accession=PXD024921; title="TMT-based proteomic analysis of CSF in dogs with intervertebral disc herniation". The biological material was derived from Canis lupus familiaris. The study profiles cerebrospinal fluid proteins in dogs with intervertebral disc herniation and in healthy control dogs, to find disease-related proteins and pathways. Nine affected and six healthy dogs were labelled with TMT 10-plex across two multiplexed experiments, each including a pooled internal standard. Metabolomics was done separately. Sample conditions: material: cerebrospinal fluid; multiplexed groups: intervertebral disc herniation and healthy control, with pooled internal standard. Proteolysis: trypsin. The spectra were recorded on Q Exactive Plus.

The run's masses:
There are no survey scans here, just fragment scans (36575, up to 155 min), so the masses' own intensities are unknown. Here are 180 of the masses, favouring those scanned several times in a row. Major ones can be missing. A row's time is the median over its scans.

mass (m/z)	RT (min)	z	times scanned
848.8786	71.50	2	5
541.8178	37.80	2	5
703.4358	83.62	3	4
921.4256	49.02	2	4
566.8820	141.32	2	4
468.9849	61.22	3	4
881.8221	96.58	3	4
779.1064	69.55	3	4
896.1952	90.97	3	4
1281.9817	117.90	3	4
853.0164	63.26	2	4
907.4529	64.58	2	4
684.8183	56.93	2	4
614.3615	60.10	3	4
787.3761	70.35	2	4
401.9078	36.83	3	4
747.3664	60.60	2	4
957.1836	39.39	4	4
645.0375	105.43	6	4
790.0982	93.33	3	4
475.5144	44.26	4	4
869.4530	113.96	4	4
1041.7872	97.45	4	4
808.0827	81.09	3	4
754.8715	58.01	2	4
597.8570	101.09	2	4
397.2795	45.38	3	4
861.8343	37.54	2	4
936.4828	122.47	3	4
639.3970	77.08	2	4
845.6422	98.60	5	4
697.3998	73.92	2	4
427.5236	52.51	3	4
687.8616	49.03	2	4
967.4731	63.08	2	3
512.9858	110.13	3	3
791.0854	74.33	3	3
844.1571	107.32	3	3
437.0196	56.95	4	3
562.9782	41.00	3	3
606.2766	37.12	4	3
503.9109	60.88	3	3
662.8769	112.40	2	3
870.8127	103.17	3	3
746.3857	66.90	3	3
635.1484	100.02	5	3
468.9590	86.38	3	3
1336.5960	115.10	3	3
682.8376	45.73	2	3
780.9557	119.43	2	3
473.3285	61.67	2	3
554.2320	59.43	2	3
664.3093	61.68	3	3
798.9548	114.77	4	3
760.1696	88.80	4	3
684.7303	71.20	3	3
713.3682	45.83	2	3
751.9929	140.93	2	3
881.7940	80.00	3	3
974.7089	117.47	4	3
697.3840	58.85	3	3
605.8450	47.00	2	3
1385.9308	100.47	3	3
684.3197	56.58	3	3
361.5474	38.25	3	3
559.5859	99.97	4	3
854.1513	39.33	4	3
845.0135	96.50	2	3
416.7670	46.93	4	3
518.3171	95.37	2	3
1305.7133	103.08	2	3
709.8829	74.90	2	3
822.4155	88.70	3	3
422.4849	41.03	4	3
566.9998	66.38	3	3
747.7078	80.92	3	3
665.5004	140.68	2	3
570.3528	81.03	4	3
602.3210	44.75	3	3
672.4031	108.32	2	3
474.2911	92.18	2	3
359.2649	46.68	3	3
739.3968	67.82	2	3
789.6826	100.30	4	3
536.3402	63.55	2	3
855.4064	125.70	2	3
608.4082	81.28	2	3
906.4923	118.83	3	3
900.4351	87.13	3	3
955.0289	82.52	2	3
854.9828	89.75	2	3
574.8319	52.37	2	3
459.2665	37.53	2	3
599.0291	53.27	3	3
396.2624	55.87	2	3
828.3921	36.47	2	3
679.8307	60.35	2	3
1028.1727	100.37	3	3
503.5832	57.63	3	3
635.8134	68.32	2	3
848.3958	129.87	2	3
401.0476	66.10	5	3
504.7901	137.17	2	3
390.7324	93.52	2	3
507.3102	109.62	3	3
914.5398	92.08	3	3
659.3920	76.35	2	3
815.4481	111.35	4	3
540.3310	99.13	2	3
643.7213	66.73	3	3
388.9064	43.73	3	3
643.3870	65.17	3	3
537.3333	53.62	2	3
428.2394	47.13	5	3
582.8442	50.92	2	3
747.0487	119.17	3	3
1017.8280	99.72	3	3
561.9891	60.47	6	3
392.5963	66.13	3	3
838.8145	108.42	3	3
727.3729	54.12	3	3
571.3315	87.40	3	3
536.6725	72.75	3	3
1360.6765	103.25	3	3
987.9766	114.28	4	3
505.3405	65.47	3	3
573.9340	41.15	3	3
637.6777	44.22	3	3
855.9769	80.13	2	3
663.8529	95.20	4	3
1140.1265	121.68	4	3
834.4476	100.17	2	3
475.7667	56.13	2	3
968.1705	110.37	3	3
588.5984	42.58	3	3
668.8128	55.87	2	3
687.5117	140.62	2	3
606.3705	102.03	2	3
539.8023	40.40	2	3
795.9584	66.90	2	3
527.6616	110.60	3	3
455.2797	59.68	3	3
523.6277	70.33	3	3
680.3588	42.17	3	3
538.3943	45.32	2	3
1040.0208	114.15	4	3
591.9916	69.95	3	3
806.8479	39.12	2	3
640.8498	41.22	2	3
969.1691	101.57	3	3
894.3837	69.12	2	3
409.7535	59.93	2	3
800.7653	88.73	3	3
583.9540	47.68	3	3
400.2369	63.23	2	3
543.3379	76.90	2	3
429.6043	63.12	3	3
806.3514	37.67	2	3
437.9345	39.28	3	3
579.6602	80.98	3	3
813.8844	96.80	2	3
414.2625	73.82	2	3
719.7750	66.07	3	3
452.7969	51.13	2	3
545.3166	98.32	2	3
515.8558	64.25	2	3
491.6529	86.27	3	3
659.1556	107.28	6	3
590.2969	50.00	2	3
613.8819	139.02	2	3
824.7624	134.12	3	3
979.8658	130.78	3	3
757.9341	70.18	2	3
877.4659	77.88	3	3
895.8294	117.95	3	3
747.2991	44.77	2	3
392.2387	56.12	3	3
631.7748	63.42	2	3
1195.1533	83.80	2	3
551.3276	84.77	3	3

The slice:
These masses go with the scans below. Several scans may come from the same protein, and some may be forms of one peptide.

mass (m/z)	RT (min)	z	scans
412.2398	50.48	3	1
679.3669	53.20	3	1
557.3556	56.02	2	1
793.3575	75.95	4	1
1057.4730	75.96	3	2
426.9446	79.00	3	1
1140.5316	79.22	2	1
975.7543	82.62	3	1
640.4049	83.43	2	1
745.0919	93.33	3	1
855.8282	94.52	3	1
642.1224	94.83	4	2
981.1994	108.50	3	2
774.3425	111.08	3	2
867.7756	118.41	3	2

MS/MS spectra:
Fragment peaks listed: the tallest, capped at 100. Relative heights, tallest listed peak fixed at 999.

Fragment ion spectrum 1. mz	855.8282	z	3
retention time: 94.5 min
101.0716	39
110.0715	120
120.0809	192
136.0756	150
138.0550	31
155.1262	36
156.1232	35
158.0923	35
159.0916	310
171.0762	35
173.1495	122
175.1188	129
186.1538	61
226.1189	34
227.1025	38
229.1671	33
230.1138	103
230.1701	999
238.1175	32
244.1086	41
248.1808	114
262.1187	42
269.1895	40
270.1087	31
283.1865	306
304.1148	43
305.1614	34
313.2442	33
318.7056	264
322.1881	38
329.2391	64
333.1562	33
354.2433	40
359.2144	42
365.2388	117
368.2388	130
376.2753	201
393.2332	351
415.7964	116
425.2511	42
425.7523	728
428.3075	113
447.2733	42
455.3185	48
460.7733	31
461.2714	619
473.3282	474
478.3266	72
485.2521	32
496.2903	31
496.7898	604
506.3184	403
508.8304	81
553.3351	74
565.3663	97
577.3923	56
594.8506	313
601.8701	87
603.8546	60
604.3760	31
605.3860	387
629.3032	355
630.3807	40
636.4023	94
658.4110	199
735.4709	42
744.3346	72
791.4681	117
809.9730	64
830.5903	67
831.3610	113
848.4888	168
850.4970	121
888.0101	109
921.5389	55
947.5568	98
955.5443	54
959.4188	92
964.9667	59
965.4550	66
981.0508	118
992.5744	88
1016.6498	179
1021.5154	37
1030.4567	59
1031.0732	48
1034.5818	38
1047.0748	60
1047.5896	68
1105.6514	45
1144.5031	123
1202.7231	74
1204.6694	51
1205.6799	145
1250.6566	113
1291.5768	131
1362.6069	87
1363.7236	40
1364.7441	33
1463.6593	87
Peak annotations: 136.0756 = Imm-Y | 159.0916 = Imm-W | 230.1701 = intact tag | 304.1148 = int STD | 365.2388 = a1 | 376.2753 = y1 | 393.2332 = b1 | 415.7964 = y3(2+) | 455.3185 = y2-H2O | 473.3282 = y2 | 478.3266 = a2 | 506.3184 = b2 | 508.8304 = y5(2+) | 577.3923 = a3 | 601.8701 = y6(2+) | 605.3860 = b3 | 658.4110 = y7(2+) | 791.4681 = b4 | 809.9730 = y10(2+) | 830.5903 = y3 | 848.4888 = b5 | 850.4970 = y11-H2O(2+) | 888.0101 = y12(2+) | 947.5568 = b6 | 981.0508 = y13(2+) | 1016.6498 = y5 | 1034.5818 = b7 | 1047.0748 = b14(2+) | 1202.7231 = y6 | 1250.6566 = b9
Match: [TMT6plex]-YLVWGVSTDLWGEK[TMT6plex]PK[TMT6plex]
Certainty: secure, 99%

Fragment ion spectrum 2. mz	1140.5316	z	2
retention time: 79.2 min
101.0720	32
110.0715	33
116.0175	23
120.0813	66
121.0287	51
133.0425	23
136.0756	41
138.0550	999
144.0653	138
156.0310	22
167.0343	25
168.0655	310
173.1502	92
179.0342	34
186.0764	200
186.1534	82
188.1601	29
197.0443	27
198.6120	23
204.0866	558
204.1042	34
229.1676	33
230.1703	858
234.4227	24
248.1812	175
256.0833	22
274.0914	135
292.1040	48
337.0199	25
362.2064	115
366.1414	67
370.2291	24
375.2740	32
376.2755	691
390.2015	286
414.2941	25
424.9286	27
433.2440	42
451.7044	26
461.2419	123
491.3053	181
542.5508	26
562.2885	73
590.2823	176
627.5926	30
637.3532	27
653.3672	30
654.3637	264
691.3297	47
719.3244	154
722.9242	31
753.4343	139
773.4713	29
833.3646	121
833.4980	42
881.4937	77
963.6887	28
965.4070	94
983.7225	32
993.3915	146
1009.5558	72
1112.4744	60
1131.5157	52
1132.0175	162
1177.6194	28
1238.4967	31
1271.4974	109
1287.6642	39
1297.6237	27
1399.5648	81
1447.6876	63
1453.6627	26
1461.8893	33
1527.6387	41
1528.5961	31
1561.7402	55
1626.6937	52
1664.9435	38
Peak annotations: 101.0720 = Imm-Q | 120.0813 = Imm-F | 133.0425 = Imm-C(cam) | 136.0756 = Imm-Y | 230.1703 = intact tag | 362.2064 = a1 | 376.2755 = y1 | 390.2015 = b1 | 433.2440 = a2 | 461.2419 = b2 | 491.3053 = y2 | 562.2885 = a3 | 590.2823 = b3 | 654.3637 = y3 | 691.3297 = a4 | 719.3244 = b4 | 753.4343 = y4 | 833.3646 = b5 | 881.4937 = y5 | 965.4070 = a6 | 993.3915 = b6 | 1009.5558 = y6 | 1131.5157 = precursor-H2O(2+) | 1132.0175 = precursor-NH3(2+) | 1271.4974 = b8 | 1287.6642 = y8 | 1399.5648 = b9 | 1447.6876 = y9 | 1527.6387 = b10 | 1561.7402 = y10 | 1626.6937 = b11
Match: [TMT6plex]-C[Carbamidomethyl]AEENC[Carbamidomethyl]FMQQVYDK[TMT6plex]
Certainty: secure, 99%

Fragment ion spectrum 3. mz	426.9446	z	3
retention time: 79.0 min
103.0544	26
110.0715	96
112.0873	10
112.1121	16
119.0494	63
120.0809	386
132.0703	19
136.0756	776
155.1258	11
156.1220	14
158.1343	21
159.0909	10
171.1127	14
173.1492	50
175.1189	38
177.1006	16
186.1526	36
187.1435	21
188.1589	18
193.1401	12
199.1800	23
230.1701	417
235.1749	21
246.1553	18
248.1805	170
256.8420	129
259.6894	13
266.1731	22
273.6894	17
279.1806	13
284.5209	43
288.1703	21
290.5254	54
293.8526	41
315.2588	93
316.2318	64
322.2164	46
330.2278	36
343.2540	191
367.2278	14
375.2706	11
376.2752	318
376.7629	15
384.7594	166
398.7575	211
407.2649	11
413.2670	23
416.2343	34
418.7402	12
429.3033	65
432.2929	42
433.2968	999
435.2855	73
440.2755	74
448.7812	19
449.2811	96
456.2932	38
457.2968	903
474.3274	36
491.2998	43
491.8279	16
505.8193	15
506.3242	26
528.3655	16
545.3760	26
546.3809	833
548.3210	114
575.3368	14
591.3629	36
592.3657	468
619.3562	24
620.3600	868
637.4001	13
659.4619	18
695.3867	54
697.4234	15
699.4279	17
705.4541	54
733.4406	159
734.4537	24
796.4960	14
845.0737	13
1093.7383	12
Peak annotations: 136.0756 = Imm-Y | 171.1127 = int IG | 230.1701 = intact tag | 315.2588 = a1 | 343.2540 = b1 | 376.2752 = y1 | 429.3033 = a2 | 433.2968 = y2 | 457.2968 = b2 | 546.3809 = y3 | 592.3657 = a3 | 620.3600 = b3 | 659.4619 = y4 | 705.4541 = a4 | 733.4406 = b4
Match: [TMT6plex]-INYIIGK[TMT6plex]
Certainty: secure, 99%

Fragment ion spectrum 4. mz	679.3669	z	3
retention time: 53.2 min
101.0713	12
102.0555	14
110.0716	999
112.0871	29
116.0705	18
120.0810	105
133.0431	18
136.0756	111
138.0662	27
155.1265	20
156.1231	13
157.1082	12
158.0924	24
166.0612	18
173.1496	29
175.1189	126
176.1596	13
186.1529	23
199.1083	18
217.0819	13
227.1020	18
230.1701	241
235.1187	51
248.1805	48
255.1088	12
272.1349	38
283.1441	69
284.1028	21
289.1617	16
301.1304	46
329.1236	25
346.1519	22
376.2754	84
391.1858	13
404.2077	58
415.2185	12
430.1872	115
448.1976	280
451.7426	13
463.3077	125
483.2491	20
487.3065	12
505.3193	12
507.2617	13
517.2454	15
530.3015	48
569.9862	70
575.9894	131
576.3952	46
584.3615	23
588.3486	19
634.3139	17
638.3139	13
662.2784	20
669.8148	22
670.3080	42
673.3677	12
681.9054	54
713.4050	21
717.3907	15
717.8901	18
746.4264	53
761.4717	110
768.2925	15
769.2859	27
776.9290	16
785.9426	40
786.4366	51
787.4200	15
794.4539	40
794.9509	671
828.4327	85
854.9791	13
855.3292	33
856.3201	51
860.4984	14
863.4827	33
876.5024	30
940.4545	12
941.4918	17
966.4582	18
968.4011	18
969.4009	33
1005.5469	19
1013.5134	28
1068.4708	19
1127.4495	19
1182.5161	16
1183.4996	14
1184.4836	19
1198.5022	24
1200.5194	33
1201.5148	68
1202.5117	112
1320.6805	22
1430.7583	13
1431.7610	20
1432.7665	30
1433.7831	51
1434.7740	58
Peak annotations: 101.0713 = Imm-Q | 102.0555 = Imm-E | 110.0716 = Imm-H | 120.0810 = Imm-F | 136.0756 = Imm-Y | 199.1083 = int PE-CO | 227.1020 = int PE | 230.1701 = intact tag | 235.1187 = int HP | 283.1441 = a2 | 301.1304 = int YH | 376.2754 = y1 | 430.1872 = b3-H2O | 448.1976 = b3 | 463.3077 = y2 | 487.3065 = int EK[TMT6plex] | 530.3015 = y10(3+) | 575.9894 = y11(3+) | 576.3952 = y3 | 584.3615 = int PEK[TMT6plex] | 638.3139 = b8(2+) | 673.3677 = precursor-H2O(3+) | 681.9054 = y8(2+) | 713.4050 = int PEK[TMT6plex]E | 746.4264 = y9(2+) | 761.4717 = y5 | 785.9426 = y10-H2O(2+) | 786.4366 = y10-NH3(2+) | 794.9509 = y10(2+) | 828.4327 = int PEK[TMT6plex]ED | 863.4827 = y11(2+) | 876.5024 = y6 | 1005.5469 = y7
Match: FYHPEK[TMT6plex]EDGQLSK[TMT6plex]
Certainty: secure, 99%

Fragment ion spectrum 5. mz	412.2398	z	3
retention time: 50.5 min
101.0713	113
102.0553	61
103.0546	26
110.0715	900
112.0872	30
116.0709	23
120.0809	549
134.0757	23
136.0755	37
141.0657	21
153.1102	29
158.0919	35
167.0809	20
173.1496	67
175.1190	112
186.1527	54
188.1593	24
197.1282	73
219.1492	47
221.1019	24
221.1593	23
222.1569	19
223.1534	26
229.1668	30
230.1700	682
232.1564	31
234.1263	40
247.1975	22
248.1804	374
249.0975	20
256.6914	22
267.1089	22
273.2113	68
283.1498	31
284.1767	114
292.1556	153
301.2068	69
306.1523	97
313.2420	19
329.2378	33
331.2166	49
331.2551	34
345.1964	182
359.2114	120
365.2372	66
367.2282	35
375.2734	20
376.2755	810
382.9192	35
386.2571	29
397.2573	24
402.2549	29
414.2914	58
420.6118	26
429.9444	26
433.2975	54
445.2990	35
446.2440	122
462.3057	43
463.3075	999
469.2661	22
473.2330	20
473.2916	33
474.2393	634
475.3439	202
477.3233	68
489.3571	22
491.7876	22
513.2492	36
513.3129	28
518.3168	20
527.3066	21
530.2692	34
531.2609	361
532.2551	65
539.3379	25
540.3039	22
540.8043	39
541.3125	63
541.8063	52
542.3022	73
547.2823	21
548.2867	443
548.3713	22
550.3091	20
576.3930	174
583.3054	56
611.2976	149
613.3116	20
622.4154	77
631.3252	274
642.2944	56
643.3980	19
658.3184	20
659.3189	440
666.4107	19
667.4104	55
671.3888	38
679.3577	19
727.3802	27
Against scan 4, this peptide measures about 801.38 Da lighter. Shared peaks include scan 4's y1, y2 and y3.
Peak annotations: 101.0713 = Imm-Q | 102.0553 = Imm-E | 223.1534 = y2-H2O(2+) | 230.1700 = intact tag | 232.1564 = y2(2+) | 331.2166 = a1 | 359.2114 = b1 | 376.2755 = y1 | 445.2990 = y2-H2O | 446.2440 = a2 | 463.3075 = y2 | 474.2393 = b2 | 513.2492 = b3-H2O | 531.2609 = b3 | 576.3930 = y3 | 631.3252 = a4 | 642.2944 = b4-NH3 | 659.3189 = b4
Match: [TMT6plex]-EDGQLSK[TMT6plex]
Certainty: probable, 95%

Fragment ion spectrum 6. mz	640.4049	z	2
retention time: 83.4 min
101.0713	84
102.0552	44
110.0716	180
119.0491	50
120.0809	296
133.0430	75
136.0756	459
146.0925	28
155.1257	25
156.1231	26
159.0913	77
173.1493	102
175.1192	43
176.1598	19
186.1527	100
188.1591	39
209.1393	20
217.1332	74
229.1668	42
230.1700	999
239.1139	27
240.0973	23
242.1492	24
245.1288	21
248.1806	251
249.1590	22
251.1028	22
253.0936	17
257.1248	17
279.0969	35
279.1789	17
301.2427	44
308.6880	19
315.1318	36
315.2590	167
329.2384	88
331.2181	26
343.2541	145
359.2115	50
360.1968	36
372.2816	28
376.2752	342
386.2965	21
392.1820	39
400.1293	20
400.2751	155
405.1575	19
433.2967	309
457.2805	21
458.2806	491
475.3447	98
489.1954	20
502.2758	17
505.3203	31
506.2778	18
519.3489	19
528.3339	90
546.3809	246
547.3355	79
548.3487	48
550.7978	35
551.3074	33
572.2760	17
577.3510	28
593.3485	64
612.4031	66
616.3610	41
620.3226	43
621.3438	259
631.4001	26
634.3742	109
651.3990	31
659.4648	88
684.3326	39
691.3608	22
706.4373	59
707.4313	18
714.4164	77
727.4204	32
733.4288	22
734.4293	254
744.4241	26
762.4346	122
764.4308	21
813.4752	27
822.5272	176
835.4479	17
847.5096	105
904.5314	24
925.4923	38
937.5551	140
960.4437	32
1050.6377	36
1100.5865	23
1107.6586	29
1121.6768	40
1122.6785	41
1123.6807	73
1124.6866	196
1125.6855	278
Relative to scan 3, the neutral mass is about 0.98 Da heavier. Recurring here: scan 3's b1, y1, y2, y3 and y4. Moved by the same mass: that scan's b2 to 458.2806, b3 to 621.3438, b4 to 734.4293.
Peak annotations: 136.0756 = Imm-Y | 230.1700 = intact tag | 315.2590 = a1 | 343.2541 = b1 | 376.2752 = y1 | 392.1820 = int N[Deamidated]YI | 433.2967 = y2 | 458.2806 = b2 | 546.3809 = y3 | 593.3485 = a3 | 621.3438 = b3 | 631.4001 = precursor-H2O(2+) | 659.4648 = y4 | 706.4373 = a4 | 734.4293 = b4 | 822.5272 = y5 | 847.5096 = b5 | 904.5314 = b6 | 937.5551 = y6
Match: [TMT6plex]-IN[Deamidated]YIIGK[TMT6plex]
Certainty: secure, 99%

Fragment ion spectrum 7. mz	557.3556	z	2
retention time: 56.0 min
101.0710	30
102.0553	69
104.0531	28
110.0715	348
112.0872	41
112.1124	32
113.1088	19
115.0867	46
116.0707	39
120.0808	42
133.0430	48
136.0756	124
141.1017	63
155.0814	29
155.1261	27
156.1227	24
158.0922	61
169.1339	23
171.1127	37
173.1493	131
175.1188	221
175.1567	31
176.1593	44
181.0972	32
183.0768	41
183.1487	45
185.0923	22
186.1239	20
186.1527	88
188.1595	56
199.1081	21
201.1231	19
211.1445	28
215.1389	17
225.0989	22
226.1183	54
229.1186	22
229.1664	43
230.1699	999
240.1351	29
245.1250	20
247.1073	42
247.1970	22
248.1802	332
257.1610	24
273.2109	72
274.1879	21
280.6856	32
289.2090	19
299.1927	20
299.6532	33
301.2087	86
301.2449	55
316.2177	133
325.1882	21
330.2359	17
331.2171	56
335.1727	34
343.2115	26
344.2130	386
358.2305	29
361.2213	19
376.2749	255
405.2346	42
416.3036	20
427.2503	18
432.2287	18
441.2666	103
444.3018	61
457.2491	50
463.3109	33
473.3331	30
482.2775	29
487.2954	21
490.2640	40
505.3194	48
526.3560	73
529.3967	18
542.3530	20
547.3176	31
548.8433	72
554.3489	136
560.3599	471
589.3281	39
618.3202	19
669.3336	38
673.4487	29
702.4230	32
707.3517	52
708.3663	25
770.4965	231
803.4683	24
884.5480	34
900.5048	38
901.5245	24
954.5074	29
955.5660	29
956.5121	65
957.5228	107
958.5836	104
Peak annotations: 230.1699 = intact tag | 316.2177 = a2 | 344.2130 = b2 | 376.2749 = y1 | 441.2666 = b3 | 548.8433 = precursor-NH3(2+) | 673.4487 = y4 | 770.4965 = y5
Match: [TMT6plex]-GGPSPLK[TMT6plex]
Certainty: outside chance, 25%

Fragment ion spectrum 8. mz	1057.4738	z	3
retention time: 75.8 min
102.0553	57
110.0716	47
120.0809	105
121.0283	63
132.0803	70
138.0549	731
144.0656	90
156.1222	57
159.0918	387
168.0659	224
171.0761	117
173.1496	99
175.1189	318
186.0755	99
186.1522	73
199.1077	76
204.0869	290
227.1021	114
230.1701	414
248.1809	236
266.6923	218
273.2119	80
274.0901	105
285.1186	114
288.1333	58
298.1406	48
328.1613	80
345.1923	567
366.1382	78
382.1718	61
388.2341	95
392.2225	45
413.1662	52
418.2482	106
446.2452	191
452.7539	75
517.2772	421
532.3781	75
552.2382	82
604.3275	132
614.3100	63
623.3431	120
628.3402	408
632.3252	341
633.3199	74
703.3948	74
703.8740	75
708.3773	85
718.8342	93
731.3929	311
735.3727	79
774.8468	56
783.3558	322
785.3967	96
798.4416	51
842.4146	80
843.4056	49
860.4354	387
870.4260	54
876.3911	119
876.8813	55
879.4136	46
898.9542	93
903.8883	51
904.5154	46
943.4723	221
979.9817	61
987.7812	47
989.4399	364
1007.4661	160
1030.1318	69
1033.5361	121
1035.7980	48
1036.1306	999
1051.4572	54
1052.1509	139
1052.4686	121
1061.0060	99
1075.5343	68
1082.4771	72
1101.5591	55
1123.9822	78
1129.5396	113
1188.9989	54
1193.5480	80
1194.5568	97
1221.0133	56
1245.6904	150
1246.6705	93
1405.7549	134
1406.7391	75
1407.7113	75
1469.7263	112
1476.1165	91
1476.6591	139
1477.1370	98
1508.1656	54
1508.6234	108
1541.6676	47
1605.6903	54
Peak annotations: 102.0553 = Imm-E | 159.0918 = Imm-W | 175.1189 = y1 | 230.1701 = intact tag | 266.6923 = y2(2+) | 298.1406 = int PEA | 388.2341 = y4(2+) | 413.1662 = int PEAD | 418.2482 = a2 | 446.2452 = b2 | 452.7539 = y5(2+) | 517.2772 = y6(2+) | 532.3781 = y2 | 604.3275 = a3 | 614.3100 = b3-H2O | 632.3252 = b3 | 703.3948 = a4 | 718.8342 = y9(2+) | 731.3929 = b4 | 774.8468 = y10-NH3(2+) | 783.3558 = y10(2+) | 860.4354 = b5 | 876.3911 = y12(2+) | 943.4723 = b6-CH4SO | 989.4399 = y14(2+) | 1007.4661 = b6 | 1082.4771 = y15(2+) | 1193.5480 = b7 | 1194.5568 = b7 isotope
Match: [TMT6plex]-DTWVEM[Oxidation]WPEADEC[Carbamidomethyl]QDEENEK[TMT6plex]R
Certainty: secure, 99%

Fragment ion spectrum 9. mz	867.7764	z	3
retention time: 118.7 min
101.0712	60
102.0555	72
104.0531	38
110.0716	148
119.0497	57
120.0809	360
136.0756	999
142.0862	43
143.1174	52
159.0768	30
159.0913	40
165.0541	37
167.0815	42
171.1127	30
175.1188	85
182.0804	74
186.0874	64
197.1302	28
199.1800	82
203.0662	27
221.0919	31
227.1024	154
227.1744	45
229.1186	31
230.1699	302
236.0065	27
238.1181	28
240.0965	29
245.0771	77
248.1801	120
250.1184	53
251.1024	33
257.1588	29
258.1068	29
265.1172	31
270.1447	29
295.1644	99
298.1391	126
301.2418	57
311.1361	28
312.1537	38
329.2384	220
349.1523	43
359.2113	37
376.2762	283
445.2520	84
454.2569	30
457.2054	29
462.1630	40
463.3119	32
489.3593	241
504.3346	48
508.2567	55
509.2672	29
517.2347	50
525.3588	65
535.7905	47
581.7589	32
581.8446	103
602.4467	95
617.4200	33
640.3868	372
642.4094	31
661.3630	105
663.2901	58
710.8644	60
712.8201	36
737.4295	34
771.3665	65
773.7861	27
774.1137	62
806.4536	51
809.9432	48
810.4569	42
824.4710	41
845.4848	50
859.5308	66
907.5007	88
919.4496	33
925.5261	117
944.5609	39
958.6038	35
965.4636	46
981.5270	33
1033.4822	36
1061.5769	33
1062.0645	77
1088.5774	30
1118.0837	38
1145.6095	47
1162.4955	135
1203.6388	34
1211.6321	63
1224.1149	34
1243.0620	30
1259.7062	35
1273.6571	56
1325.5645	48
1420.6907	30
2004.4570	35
Peak annotations: 101.0712 = Imm-Q | 102.0555 = Imm-E | 104.0531 = Imm-M | 120.0809 = Imm-F | 136.0756 = Imm-Y | 230.1699 = intact tag | 298.1391 = int PAE | 359.2113 = b1 | 376.2762 = y1 | 489.3593 = y2 | 602.4467 = y3 | 771.3665 = b5 | 859.5308 = y5 | 958.6038 = y6 | 1033.4822 = b7 | 1162.4955 = b8 | 1325.5645 = b9
Match: [TMT6plex]-EPAEDFDEYVM[Oxidation]AVEQIIK[TMT6plex] with an M+1 precursor
Certainty: secure, 99%

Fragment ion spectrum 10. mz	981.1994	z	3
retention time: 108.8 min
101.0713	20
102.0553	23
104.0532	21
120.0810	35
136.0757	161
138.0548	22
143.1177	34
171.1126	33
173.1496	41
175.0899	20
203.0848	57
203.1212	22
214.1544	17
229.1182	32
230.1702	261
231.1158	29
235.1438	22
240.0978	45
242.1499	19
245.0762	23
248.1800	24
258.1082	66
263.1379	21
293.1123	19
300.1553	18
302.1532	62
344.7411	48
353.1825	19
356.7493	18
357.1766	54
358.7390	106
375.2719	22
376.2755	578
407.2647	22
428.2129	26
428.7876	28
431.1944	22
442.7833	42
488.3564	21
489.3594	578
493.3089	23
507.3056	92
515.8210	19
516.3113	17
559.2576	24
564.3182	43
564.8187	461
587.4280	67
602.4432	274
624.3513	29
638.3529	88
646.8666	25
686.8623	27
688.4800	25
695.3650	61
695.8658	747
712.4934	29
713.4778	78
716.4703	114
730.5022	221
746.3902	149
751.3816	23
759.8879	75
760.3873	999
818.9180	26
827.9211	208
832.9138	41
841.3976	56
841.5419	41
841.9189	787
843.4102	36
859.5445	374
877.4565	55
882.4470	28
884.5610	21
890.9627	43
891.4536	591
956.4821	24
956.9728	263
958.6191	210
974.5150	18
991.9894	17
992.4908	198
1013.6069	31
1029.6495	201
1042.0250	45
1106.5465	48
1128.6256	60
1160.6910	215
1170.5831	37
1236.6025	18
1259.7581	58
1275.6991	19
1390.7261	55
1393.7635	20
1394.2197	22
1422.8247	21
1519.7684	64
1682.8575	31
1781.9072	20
Peak annotations: 101.0713 = Imm-Q | 102.0553 = Imm-E | 104.0532 = Imm-M | 120.0810 = Imm-F | 136.0757 = Imm-Y | 143.1177 = int AV-CO | 171.1126 = int AV | 175.0899 = int MA-CO | 203.0848 = int MA | 203.1212 = int VM-CO | 214.1544 = int QI-CO | 229.1182 = int VE | 230.1702 = intact tag | 231.1158 = int VM | 235.1438 = int YV-CO | 240.0978 = int EQ-H2O | 242.1499 = int QI | 245.0762 = int ED | 258.1082 = int EQ | 263.1379 = int YV | 293.1123 = int EY | 300.1553 = int AVE | 302.1532 = int VMA | 357.1766 = int VEQ | 358.7390 = b2(2+) | 376.2755 = y1 | 407.2647 = b3(2+) | 428.2129 = int AVEQ | 431.1944 = int MAVE | 442.7833 = b4(2+) | 489.3594 = y2 | 507.3056 = b5(2+) | 564.8187 = b6(2+) | 587.4280 = b1 | 602.4432 = y3 | 638.3529 = b7(2+) | 686.8623 = b8-H2O(2+) | 688.4800 = a2 | 695.8658 = b8(2+) | 712.4934 = y4-H2O | 713.4778 = y4-NH3 | 716.4703 = b2 | 730.5022 = y4 | 751.3816 = b9-H2O(2+) | 760.3873 = b9(2+) | 832.9138 = b10-H2O(2+) | 841.5419 = y5-H2O | 841.9189 = b10(2+) | 859.5445 = y5 | 882.4470 = b11-H2O(2+) | 884.5610 = b4 | 891.4536 = b11(2+) | 956.4821 = y14-NH3(2+) | 956.9728 = b12(2+) | 958.6191 = y6 | 992.4908 = b13(2+) | 1013.6069 = b5 | 1029.6495 = y7 | 1042.0250 = b14(2+) | 1106.5465 = b15(2+) | 1128.6256 = b6 | 1160.6910 = y8 | 1170.5831 = b16(2+) | 1259.7581 = y9 | 1275.6991 = b7 | 1390.7261 = b8 | 1422.8247 = y10 | 1519.7684 = b9 | 1781.9072 = b11
Match: [TMT6plex]-K[TMT6plex]EPAEDFDEYVMAVEQIIK[TMT6plex]
Certainty: secure, 99%

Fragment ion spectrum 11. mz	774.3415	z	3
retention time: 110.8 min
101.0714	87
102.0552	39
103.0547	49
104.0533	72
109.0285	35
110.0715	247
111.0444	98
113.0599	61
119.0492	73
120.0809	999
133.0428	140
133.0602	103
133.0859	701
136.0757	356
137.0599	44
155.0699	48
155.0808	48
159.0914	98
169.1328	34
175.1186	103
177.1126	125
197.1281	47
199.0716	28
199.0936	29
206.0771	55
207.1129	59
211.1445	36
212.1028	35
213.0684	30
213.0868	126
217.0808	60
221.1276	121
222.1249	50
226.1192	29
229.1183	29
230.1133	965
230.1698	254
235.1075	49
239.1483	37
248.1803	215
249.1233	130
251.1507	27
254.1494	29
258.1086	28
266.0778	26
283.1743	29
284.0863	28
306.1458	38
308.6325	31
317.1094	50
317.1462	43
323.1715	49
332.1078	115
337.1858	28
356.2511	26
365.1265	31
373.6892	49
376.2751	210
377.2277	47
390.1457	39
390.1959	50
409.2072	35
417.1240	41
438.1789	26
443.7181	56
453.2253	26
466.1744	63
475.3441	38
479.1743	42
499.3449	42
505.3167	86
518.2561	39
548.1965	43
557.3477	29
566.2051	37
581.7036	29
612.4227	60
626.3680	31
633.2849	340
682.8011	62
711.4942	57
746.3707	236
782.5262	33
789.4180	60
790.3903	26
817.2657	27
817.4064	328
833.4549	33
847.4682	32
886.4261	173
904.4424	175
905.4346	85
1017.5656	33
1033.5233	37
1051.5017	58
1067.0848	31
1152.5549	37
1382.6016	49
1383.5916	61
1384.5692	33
Peak annotations: 101.0714 = Imm-Q | 104.0533 = Imm-M | 120.0809 = Imm-F | 133.0428 = Imm-C(cam) | 133.0602 = y1 | 212.1028 = y2-H2O | 213.0868 = y2-NH3 | 230.1133 = y2 | 230.1698 = intact tag | 306.1458 = int ASF | 332.1078 = int TDD | 365.1265 = int FGC[Carbamidomethyl] | 390.1457 = y3 | 390.1959 = b1 | 466.1744 = int TFGC[Carbamidomethyl] | 479.1743 = int FTDD | 518.2561 = b2 | 633.2849 = b3 | 746.3707 = b4 | 817.4064 = b5 | 886.4261 = b6-H2O | 904.4424 = b6 | 1051.5017 = b7 | 1152.5549 = b8 | 1382.6016 = b10
Match: [TMT6plex]-C[Carbamidomethyl]QDLASFTDDMITFGC[Carbamidomethyl]PN
Certainty: secure, 99%

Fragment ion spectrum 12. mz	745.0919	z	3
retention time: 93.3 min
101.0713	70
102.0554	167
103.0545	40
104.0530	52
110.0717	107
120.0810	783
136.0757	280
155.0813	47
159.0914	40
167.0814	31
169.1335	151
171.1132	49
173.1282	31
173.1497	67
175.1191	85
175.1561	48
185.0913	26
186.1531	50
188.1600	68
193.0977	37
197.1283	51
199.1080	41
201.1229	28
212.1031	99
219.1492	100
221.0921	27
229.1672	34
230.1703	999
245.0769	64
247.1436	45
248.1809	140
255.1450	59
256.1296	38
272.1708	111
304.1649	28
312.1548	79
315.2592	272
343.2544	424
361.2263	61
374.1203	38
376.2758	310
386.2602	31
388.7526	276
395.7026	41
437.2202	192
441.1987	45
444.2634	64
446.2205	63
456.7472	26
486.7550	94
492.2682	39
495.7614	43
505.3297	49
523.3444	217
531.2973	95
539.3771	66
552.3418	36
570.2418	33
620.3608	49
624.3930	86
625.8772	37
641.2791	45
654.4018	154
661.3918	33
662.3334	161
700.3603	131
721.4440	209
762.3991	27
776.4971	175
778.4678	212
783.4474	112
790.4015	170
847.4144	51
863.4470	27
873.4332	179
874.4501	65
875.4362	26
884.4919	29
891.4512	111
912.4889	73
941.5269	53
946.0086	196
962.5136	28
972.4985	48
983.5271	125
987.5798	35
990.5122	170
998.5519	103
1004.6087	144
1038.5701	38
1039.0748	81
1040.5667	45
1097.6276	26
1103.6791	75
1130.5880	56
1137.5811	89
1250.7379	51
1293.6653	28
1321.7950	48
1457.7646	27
Peak annotations: 102.0554 = Imm-E | 120.0810 = Imm-F | 175.1191 = y1 | 230.1703 = intact tag | 255.1450 = y2-NH3 | 272.1708 = y2 | 312.1548 = int PVD | 315.2592 = a1 | 343.2544 = b1 | 374.1203 = int DEE | 388.7526 = y4(2+) | 441.1987 = int PVDE | 539.3771 = b3 | 552.3418 = y7(2+) | 570.2418 = int PVDEE | 620.3608 = int DFK[TMT6plex] | 625.8772 = y8(2+) | 641.2791 = int PVDEEA | 654.4018 = b4 | 661.3918 = y9(2+) | 776.4971 = y4 | 783.4474 = b5 | 884.4919 = a6 | 912.4889 = b6 | 946.0086 = y14(2+) | 983.5271 = b7 | 987.5798 = y6-NH3 | 1004.6087 = y6 | 1103.6791 = y7 | 1130.5880 = b8 | 1250.7379 = y8 | 1321.7950 = y9 | 1457.7646 = b11
Match: [TMT6plex]-LPVDEEAFVIDFK[TMT6plex]PR
Certainty: secure, 99%

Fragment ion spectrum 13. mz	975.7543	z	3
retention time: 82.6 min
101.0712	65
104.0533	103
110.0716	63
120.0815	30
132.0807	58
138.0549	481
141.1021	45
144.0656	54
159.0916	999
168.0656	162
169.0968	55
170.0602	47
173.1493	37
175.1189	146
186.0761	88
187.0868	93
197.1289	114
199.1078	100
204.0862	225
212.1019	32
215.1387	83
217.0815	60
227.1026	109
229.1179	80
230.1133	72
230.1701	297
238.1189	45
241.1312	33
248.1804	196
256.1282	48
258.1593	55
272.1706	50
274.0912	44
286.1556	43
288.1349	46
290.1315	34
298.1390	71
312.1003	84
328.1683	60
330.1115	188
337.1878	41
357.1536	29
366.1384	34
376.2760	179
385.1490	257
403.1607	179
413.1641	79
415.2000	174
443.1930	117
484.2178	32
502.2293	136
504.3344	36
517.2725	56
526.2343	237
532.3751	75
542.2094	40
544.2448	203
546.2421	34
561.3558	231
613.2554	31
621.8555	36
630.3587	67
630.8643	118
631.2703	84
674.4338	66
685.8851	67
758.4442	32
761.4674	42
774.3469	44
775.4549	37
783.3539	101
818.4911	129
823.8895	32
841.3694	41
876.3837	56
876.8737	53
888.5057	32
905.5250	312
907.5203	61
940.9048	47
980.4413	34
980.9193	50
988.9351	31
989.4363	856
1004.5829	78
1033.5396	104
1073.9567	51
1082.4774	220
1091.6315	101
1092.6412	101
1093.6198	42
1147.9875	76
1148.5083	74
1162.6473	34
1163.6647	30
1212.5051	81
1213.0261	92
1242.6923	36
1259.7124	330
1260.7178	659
Relative to scan 8, this peptide measures about 245.16 Da lighter. Shared peaks include scan 8's y1, y2, y6(2+), y10(2+), y12(2+), y14(2+) and y15(2+).
Peak annotations: 101.0712 = Imm-Q | 104.0533 = Imm-M | 159.0916 = Imm-W | 175.1189 = y1 | 217.0815 = b2 | 230.1701 = intact tag | 298.1390 = int PEA | 385.1490 = b3-H2O | 403.1607 = b3 | 413.1641 = int PEAD | 484.2178 = b4-H2O | 502.2293 = b4 | 517.2725 = y6(2+) | 532.3751 = y2 | 542.2094 = int PEADE | 613.2554 = b5-H2O | 631.2703 = b5 | 758.4442 = y4-NH3 | 774.3469 = y10-H2O(2+) | 775.4549 = y4 | 783.3539 = y10(2+) | 876.3837 = y12(2+) | 940.9048 = y13(2+) | 980.4413 = y14-H2O(2+) | 980.9193 = y14-NH3(2+) | 989.4363 = y14(2+) | 1033.5396 = y6 | 1073.9567 = y15-NH3(2+) | 1082.4774 = y15(2+) | 1147.9875 = y16(2+) | 1212.5051 = y17(2+)
Match: DTWVEMWPEADEC[Carbamidomethyl]QDEENEK[TMT6plex]R
Certainty: secure, 99%

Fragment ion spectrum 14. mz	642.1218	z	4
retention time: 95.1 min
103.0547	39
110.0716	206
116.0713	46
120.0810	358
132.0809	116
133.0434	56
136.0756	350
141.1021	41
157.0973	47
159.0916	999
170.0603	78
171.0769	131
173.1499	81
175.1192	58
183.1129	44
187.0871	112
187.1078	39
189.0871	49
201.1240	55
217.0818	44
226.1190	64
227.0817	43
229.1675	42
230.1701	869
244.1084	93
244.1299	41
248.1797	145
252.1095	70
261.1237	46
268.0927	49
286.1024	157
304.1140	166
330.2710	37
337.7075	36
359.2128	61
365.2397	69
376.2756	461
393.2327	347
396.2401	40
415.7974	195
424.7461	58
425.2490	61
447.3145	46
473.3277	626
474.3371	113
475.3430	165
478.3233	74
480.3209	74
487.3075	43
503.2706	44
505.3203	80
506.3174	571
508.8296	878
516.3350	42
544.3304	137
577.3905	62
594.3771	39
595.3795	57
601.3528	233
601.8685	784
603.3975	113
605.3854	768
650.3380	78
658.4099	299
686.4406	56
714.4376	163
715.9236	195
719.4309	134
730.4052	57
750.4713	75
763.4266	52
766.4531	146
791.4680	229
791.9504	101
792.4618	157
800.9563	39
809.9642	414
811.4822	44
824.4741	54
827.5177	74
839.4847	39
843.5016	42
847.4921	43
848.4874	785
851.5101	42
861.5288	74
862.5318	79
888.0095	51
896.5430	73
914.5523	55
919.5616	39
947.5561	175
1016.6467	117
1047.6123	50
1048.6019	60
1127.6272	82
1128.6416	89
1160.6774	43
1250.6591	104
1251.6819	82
The same neutral mass as scan 1, at another charge. The peaks in common include that scan's y2, y3(2+), y5, y5(2+), y6(2+), y7(2+), y10(2+) and y12(2+).
Peak annotations: 136.0756 = Imm-Y | 157.0973 = int GV | 159.0916 = Imm-W | 171.0769 = int ST-H2O | 187.1078 = int VS | 189.0871 = int ST | 217.0818 = int TD | 226.1190 = int GVS-H2O | 230.1701 = intact tag | 244.1084 = int WG | 244.1299 = int GVS | 286.1024 = int STD-H2O | 304.1140 = int STD | 365.2397 = a1 | 376.2756 = y1 | 393.2327 = b1 | 415.7974 = y3(2+) | 473.3277 = y2 | 478.3233 = a2 | 480.3209 = y4(2+) | 487.3075 = int EK[TMT6plex] | 506.3174 = b2 | 508.8296 = y5(2+) | 544.3304 = int GEK[TMT6plex] | 577.3905 = a3 | 601.8685 = y6(2+) | 605.3854 = b3 | 658.4099 = y7(2+) | 715.9236 = y8(2+) | 730.4052 = int WGEK[TMT6plex] | 766.4531 = y9(2+) | 791.4680 = b4 | 800.9563 = y10-H2O(2+) | 809.9642 = y10(2+) | 848.4874 = b5 | 888.0095 = y12(2+) | 919.5616 = a6 | 947.5561 = b6 | 1016.6467 = y5 | 1250.6591 = b9
Match: [TMT6plex]-YLVWGVSTDLWGEK[TMT6plex]PK[TMT6plex]
Certainty: secure, 99%

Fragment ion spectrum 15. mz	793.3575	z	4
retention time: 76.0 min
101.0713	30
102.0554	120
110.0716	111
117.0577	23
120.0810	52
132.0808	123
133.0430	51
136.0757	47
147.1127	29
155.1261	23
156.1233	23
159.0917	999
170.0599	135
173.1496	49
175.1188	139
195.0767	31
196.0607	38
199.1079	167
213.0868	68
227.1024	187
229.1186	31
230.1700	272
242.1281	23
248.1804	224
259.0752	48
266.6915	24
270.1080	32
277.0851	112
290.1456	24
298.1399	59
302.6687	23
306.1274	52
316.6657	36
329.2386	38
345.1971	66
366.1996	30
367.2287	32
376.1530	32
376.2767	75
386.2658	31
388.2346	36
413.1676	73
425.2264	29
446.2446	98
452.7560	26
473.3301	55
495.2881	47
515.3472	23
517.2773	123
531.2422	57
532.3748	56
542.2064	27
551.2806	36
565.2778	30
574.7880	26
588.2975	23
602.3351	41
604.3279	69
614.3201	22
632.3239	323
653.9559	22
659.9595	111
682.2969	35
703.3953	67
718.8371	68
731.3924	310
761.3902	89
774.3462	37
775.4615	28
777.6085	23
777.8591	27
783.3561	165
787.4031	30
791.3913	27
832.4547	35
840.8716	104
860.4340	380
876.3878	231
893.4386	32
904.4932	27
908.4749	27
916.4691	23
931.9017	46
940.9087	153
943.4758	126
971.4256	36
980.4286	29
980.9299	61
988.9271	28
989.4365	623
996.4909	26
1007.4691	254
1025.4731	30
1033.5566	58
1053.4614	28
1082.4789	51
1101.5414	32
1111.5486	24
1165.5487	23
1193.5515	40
Same neutral mass as scan 8, at another charge and at about the same time. Recurring here: scan 8's y4(2+), y5(2+), y6(2+), y9(2+), y10(2+), y12(2+), y14(2+) and y15(2+).
Peak annotations: 101.0713 = Imm-Q | 102.0554 = Imm-E | 133.0430 = Imm-C(cam) | 159.0917 = Imm-W | 175.1188 = y1 | 199.1079 = int PE-CO | 227.1024 = int PE | 229.1186 = int VE | 230.1700 = intact tag | 259.0752 = int EM[Oxidation]-H2O | 266.6915 = y2(2+) | 277.0851 = int EM[Oxidation] | 298.1399 = int PEA | 345.1971 = b1 | 376.1530 = int VEM[Oxidation] | 388.2346 = y4(2+) | 413.1676 = int PEAD | 446.2446 = b2 | 452.7560 = y5(2+) | 515.3472 = y2-NH3 | 517.2773 = y6(2+) | 532.3748 = y2 | 542.2064 = int PEADE | 574.7880 = y7(2+) | 604.3279 = a3 | 632.3239 = b3 | 659.9595 = y14(3+) | 703.3953 = a4 | 718.8371 = y9(2+) | 731.3924 = b4 | 774.3462 = y10-H2O(2+) | 775.4615 = y4 | 783.3561 = y10(2+) | 840.8716 = y11(2+) | 860.4340 = b5 | 876.3878 = y12(2+) | 931.9017 = y13-H2O(2+) | 940.9087 = y13(2+) | 943.4758 = b6-CH4SO | 980.4286 = y14-H2O(2+) | 980.9299 = y14-NH3(2+) | 989.4365 = y14(2+) | 1007.4691 = b6 | 1033.5566 = y6 | 1082.4789 = y15(2+) | 1165.5487 = a7 | 1193.5515 = b7
Match: [TMT6plex]-DTWVEM[Oxidation]WPEADEC[Carbamidomethyl]QDEENEK[TMT6plex]R
Certainty: secure, 99%

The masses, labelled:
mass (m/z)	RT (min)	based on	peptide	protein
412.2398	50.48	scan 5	[TMT6plex]-EDGQLSK[TMT6plex]	Complement C3 (A0A8C0NYP3)
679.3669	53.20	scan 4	FYHPEK[TMT6plex]EDGQLSK[TMT6plex]	Complement C3 (A0A8C0NYP3)
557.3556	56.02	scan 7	[TMT6plex]-GGPSPLK[TMT6plex] (only a guess)	-
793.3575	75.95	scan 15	[TMT6plex]-DTWVEM[Oxidation]WPEADEC[Carbamidomethyl]QDEENEK[TMT6plex]R	Complement C3 (A0A8C0NYP3)
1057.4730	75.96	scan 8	[TMT6plex]-DTWVEM[Oxidation]WPEADEC[Carbamidomethyl]QDEENEK[TMT6plex]R	Complement C3 (A0A8C0NYP3)
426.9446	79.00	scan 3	[TMT6plex]-INYIIGK[TMT6plex]	Complement C3 (A0A8C0NYP3)
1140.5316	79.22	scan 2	[TMT6plex]-C[Carbamidomethyl]AEENC[Carbamidomethyl]FMQQVYDK[TMT6plex]	Complement C3 (A0A8C0NYP3)
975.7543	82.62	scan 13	DTWVEMWPEADEC[Carbamidomethyl]QDEENEK[TMT6plex]R	Complement C3 (A0A8C0NYP3)
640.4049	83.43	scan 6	[TMT6plex]-IN[Deamidated]YIIGK[TMT6plex]	Complement C3 (A0A8C0NYP3)
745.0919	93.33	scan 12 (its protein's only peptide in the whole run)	[TMT6plex]-LPVDEEAFVIDFK[TMT6plex]PR	PAM (rests on one peptide)
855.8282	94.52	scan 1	[TMT6plex]-YLVWGVSTDLWGEK[TMT6plex]PK[TMT6plex]	Complement C3 (A0A8C0NYP3)
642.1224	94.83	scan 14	[TMT6plex]-YLVWGVSTDLWGEK[TMT6plex]PK[TMT6plex]	Complement C3 (A0A8C0NYP3)
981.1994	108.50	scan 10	[TMT6plex]-K[TMT6plex]EPAEDFDEYVMAVEQIIK[TMT6plex]	Complement C3 (A0A8C0NYP3)
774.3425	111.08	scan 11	[TMT6plex]-C[Carbamidomethyl]QDLASFTDDMITFGC[Carbamidomethyl]PN	Complement C3 (A0A8C0NYP3)
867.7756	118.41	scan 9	[TMT6plex]-EPAEDFDEYVM[Oxidation]AVEQIIK[TMT6plex] with an M+1 precursor	Complement C3 (A0A8C0NYP3)

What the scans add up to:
- Scans 1, 2, 3, 4, 5, 6, 8, 9, 10, 11, 13, 14 and 15: 9 peptides of Complement C3 (C3, A0A8C0NYP3). These scans cover residues 1542-1554, 1563-1576, 1602-1620 and 1652-1713 of its 1713 residues.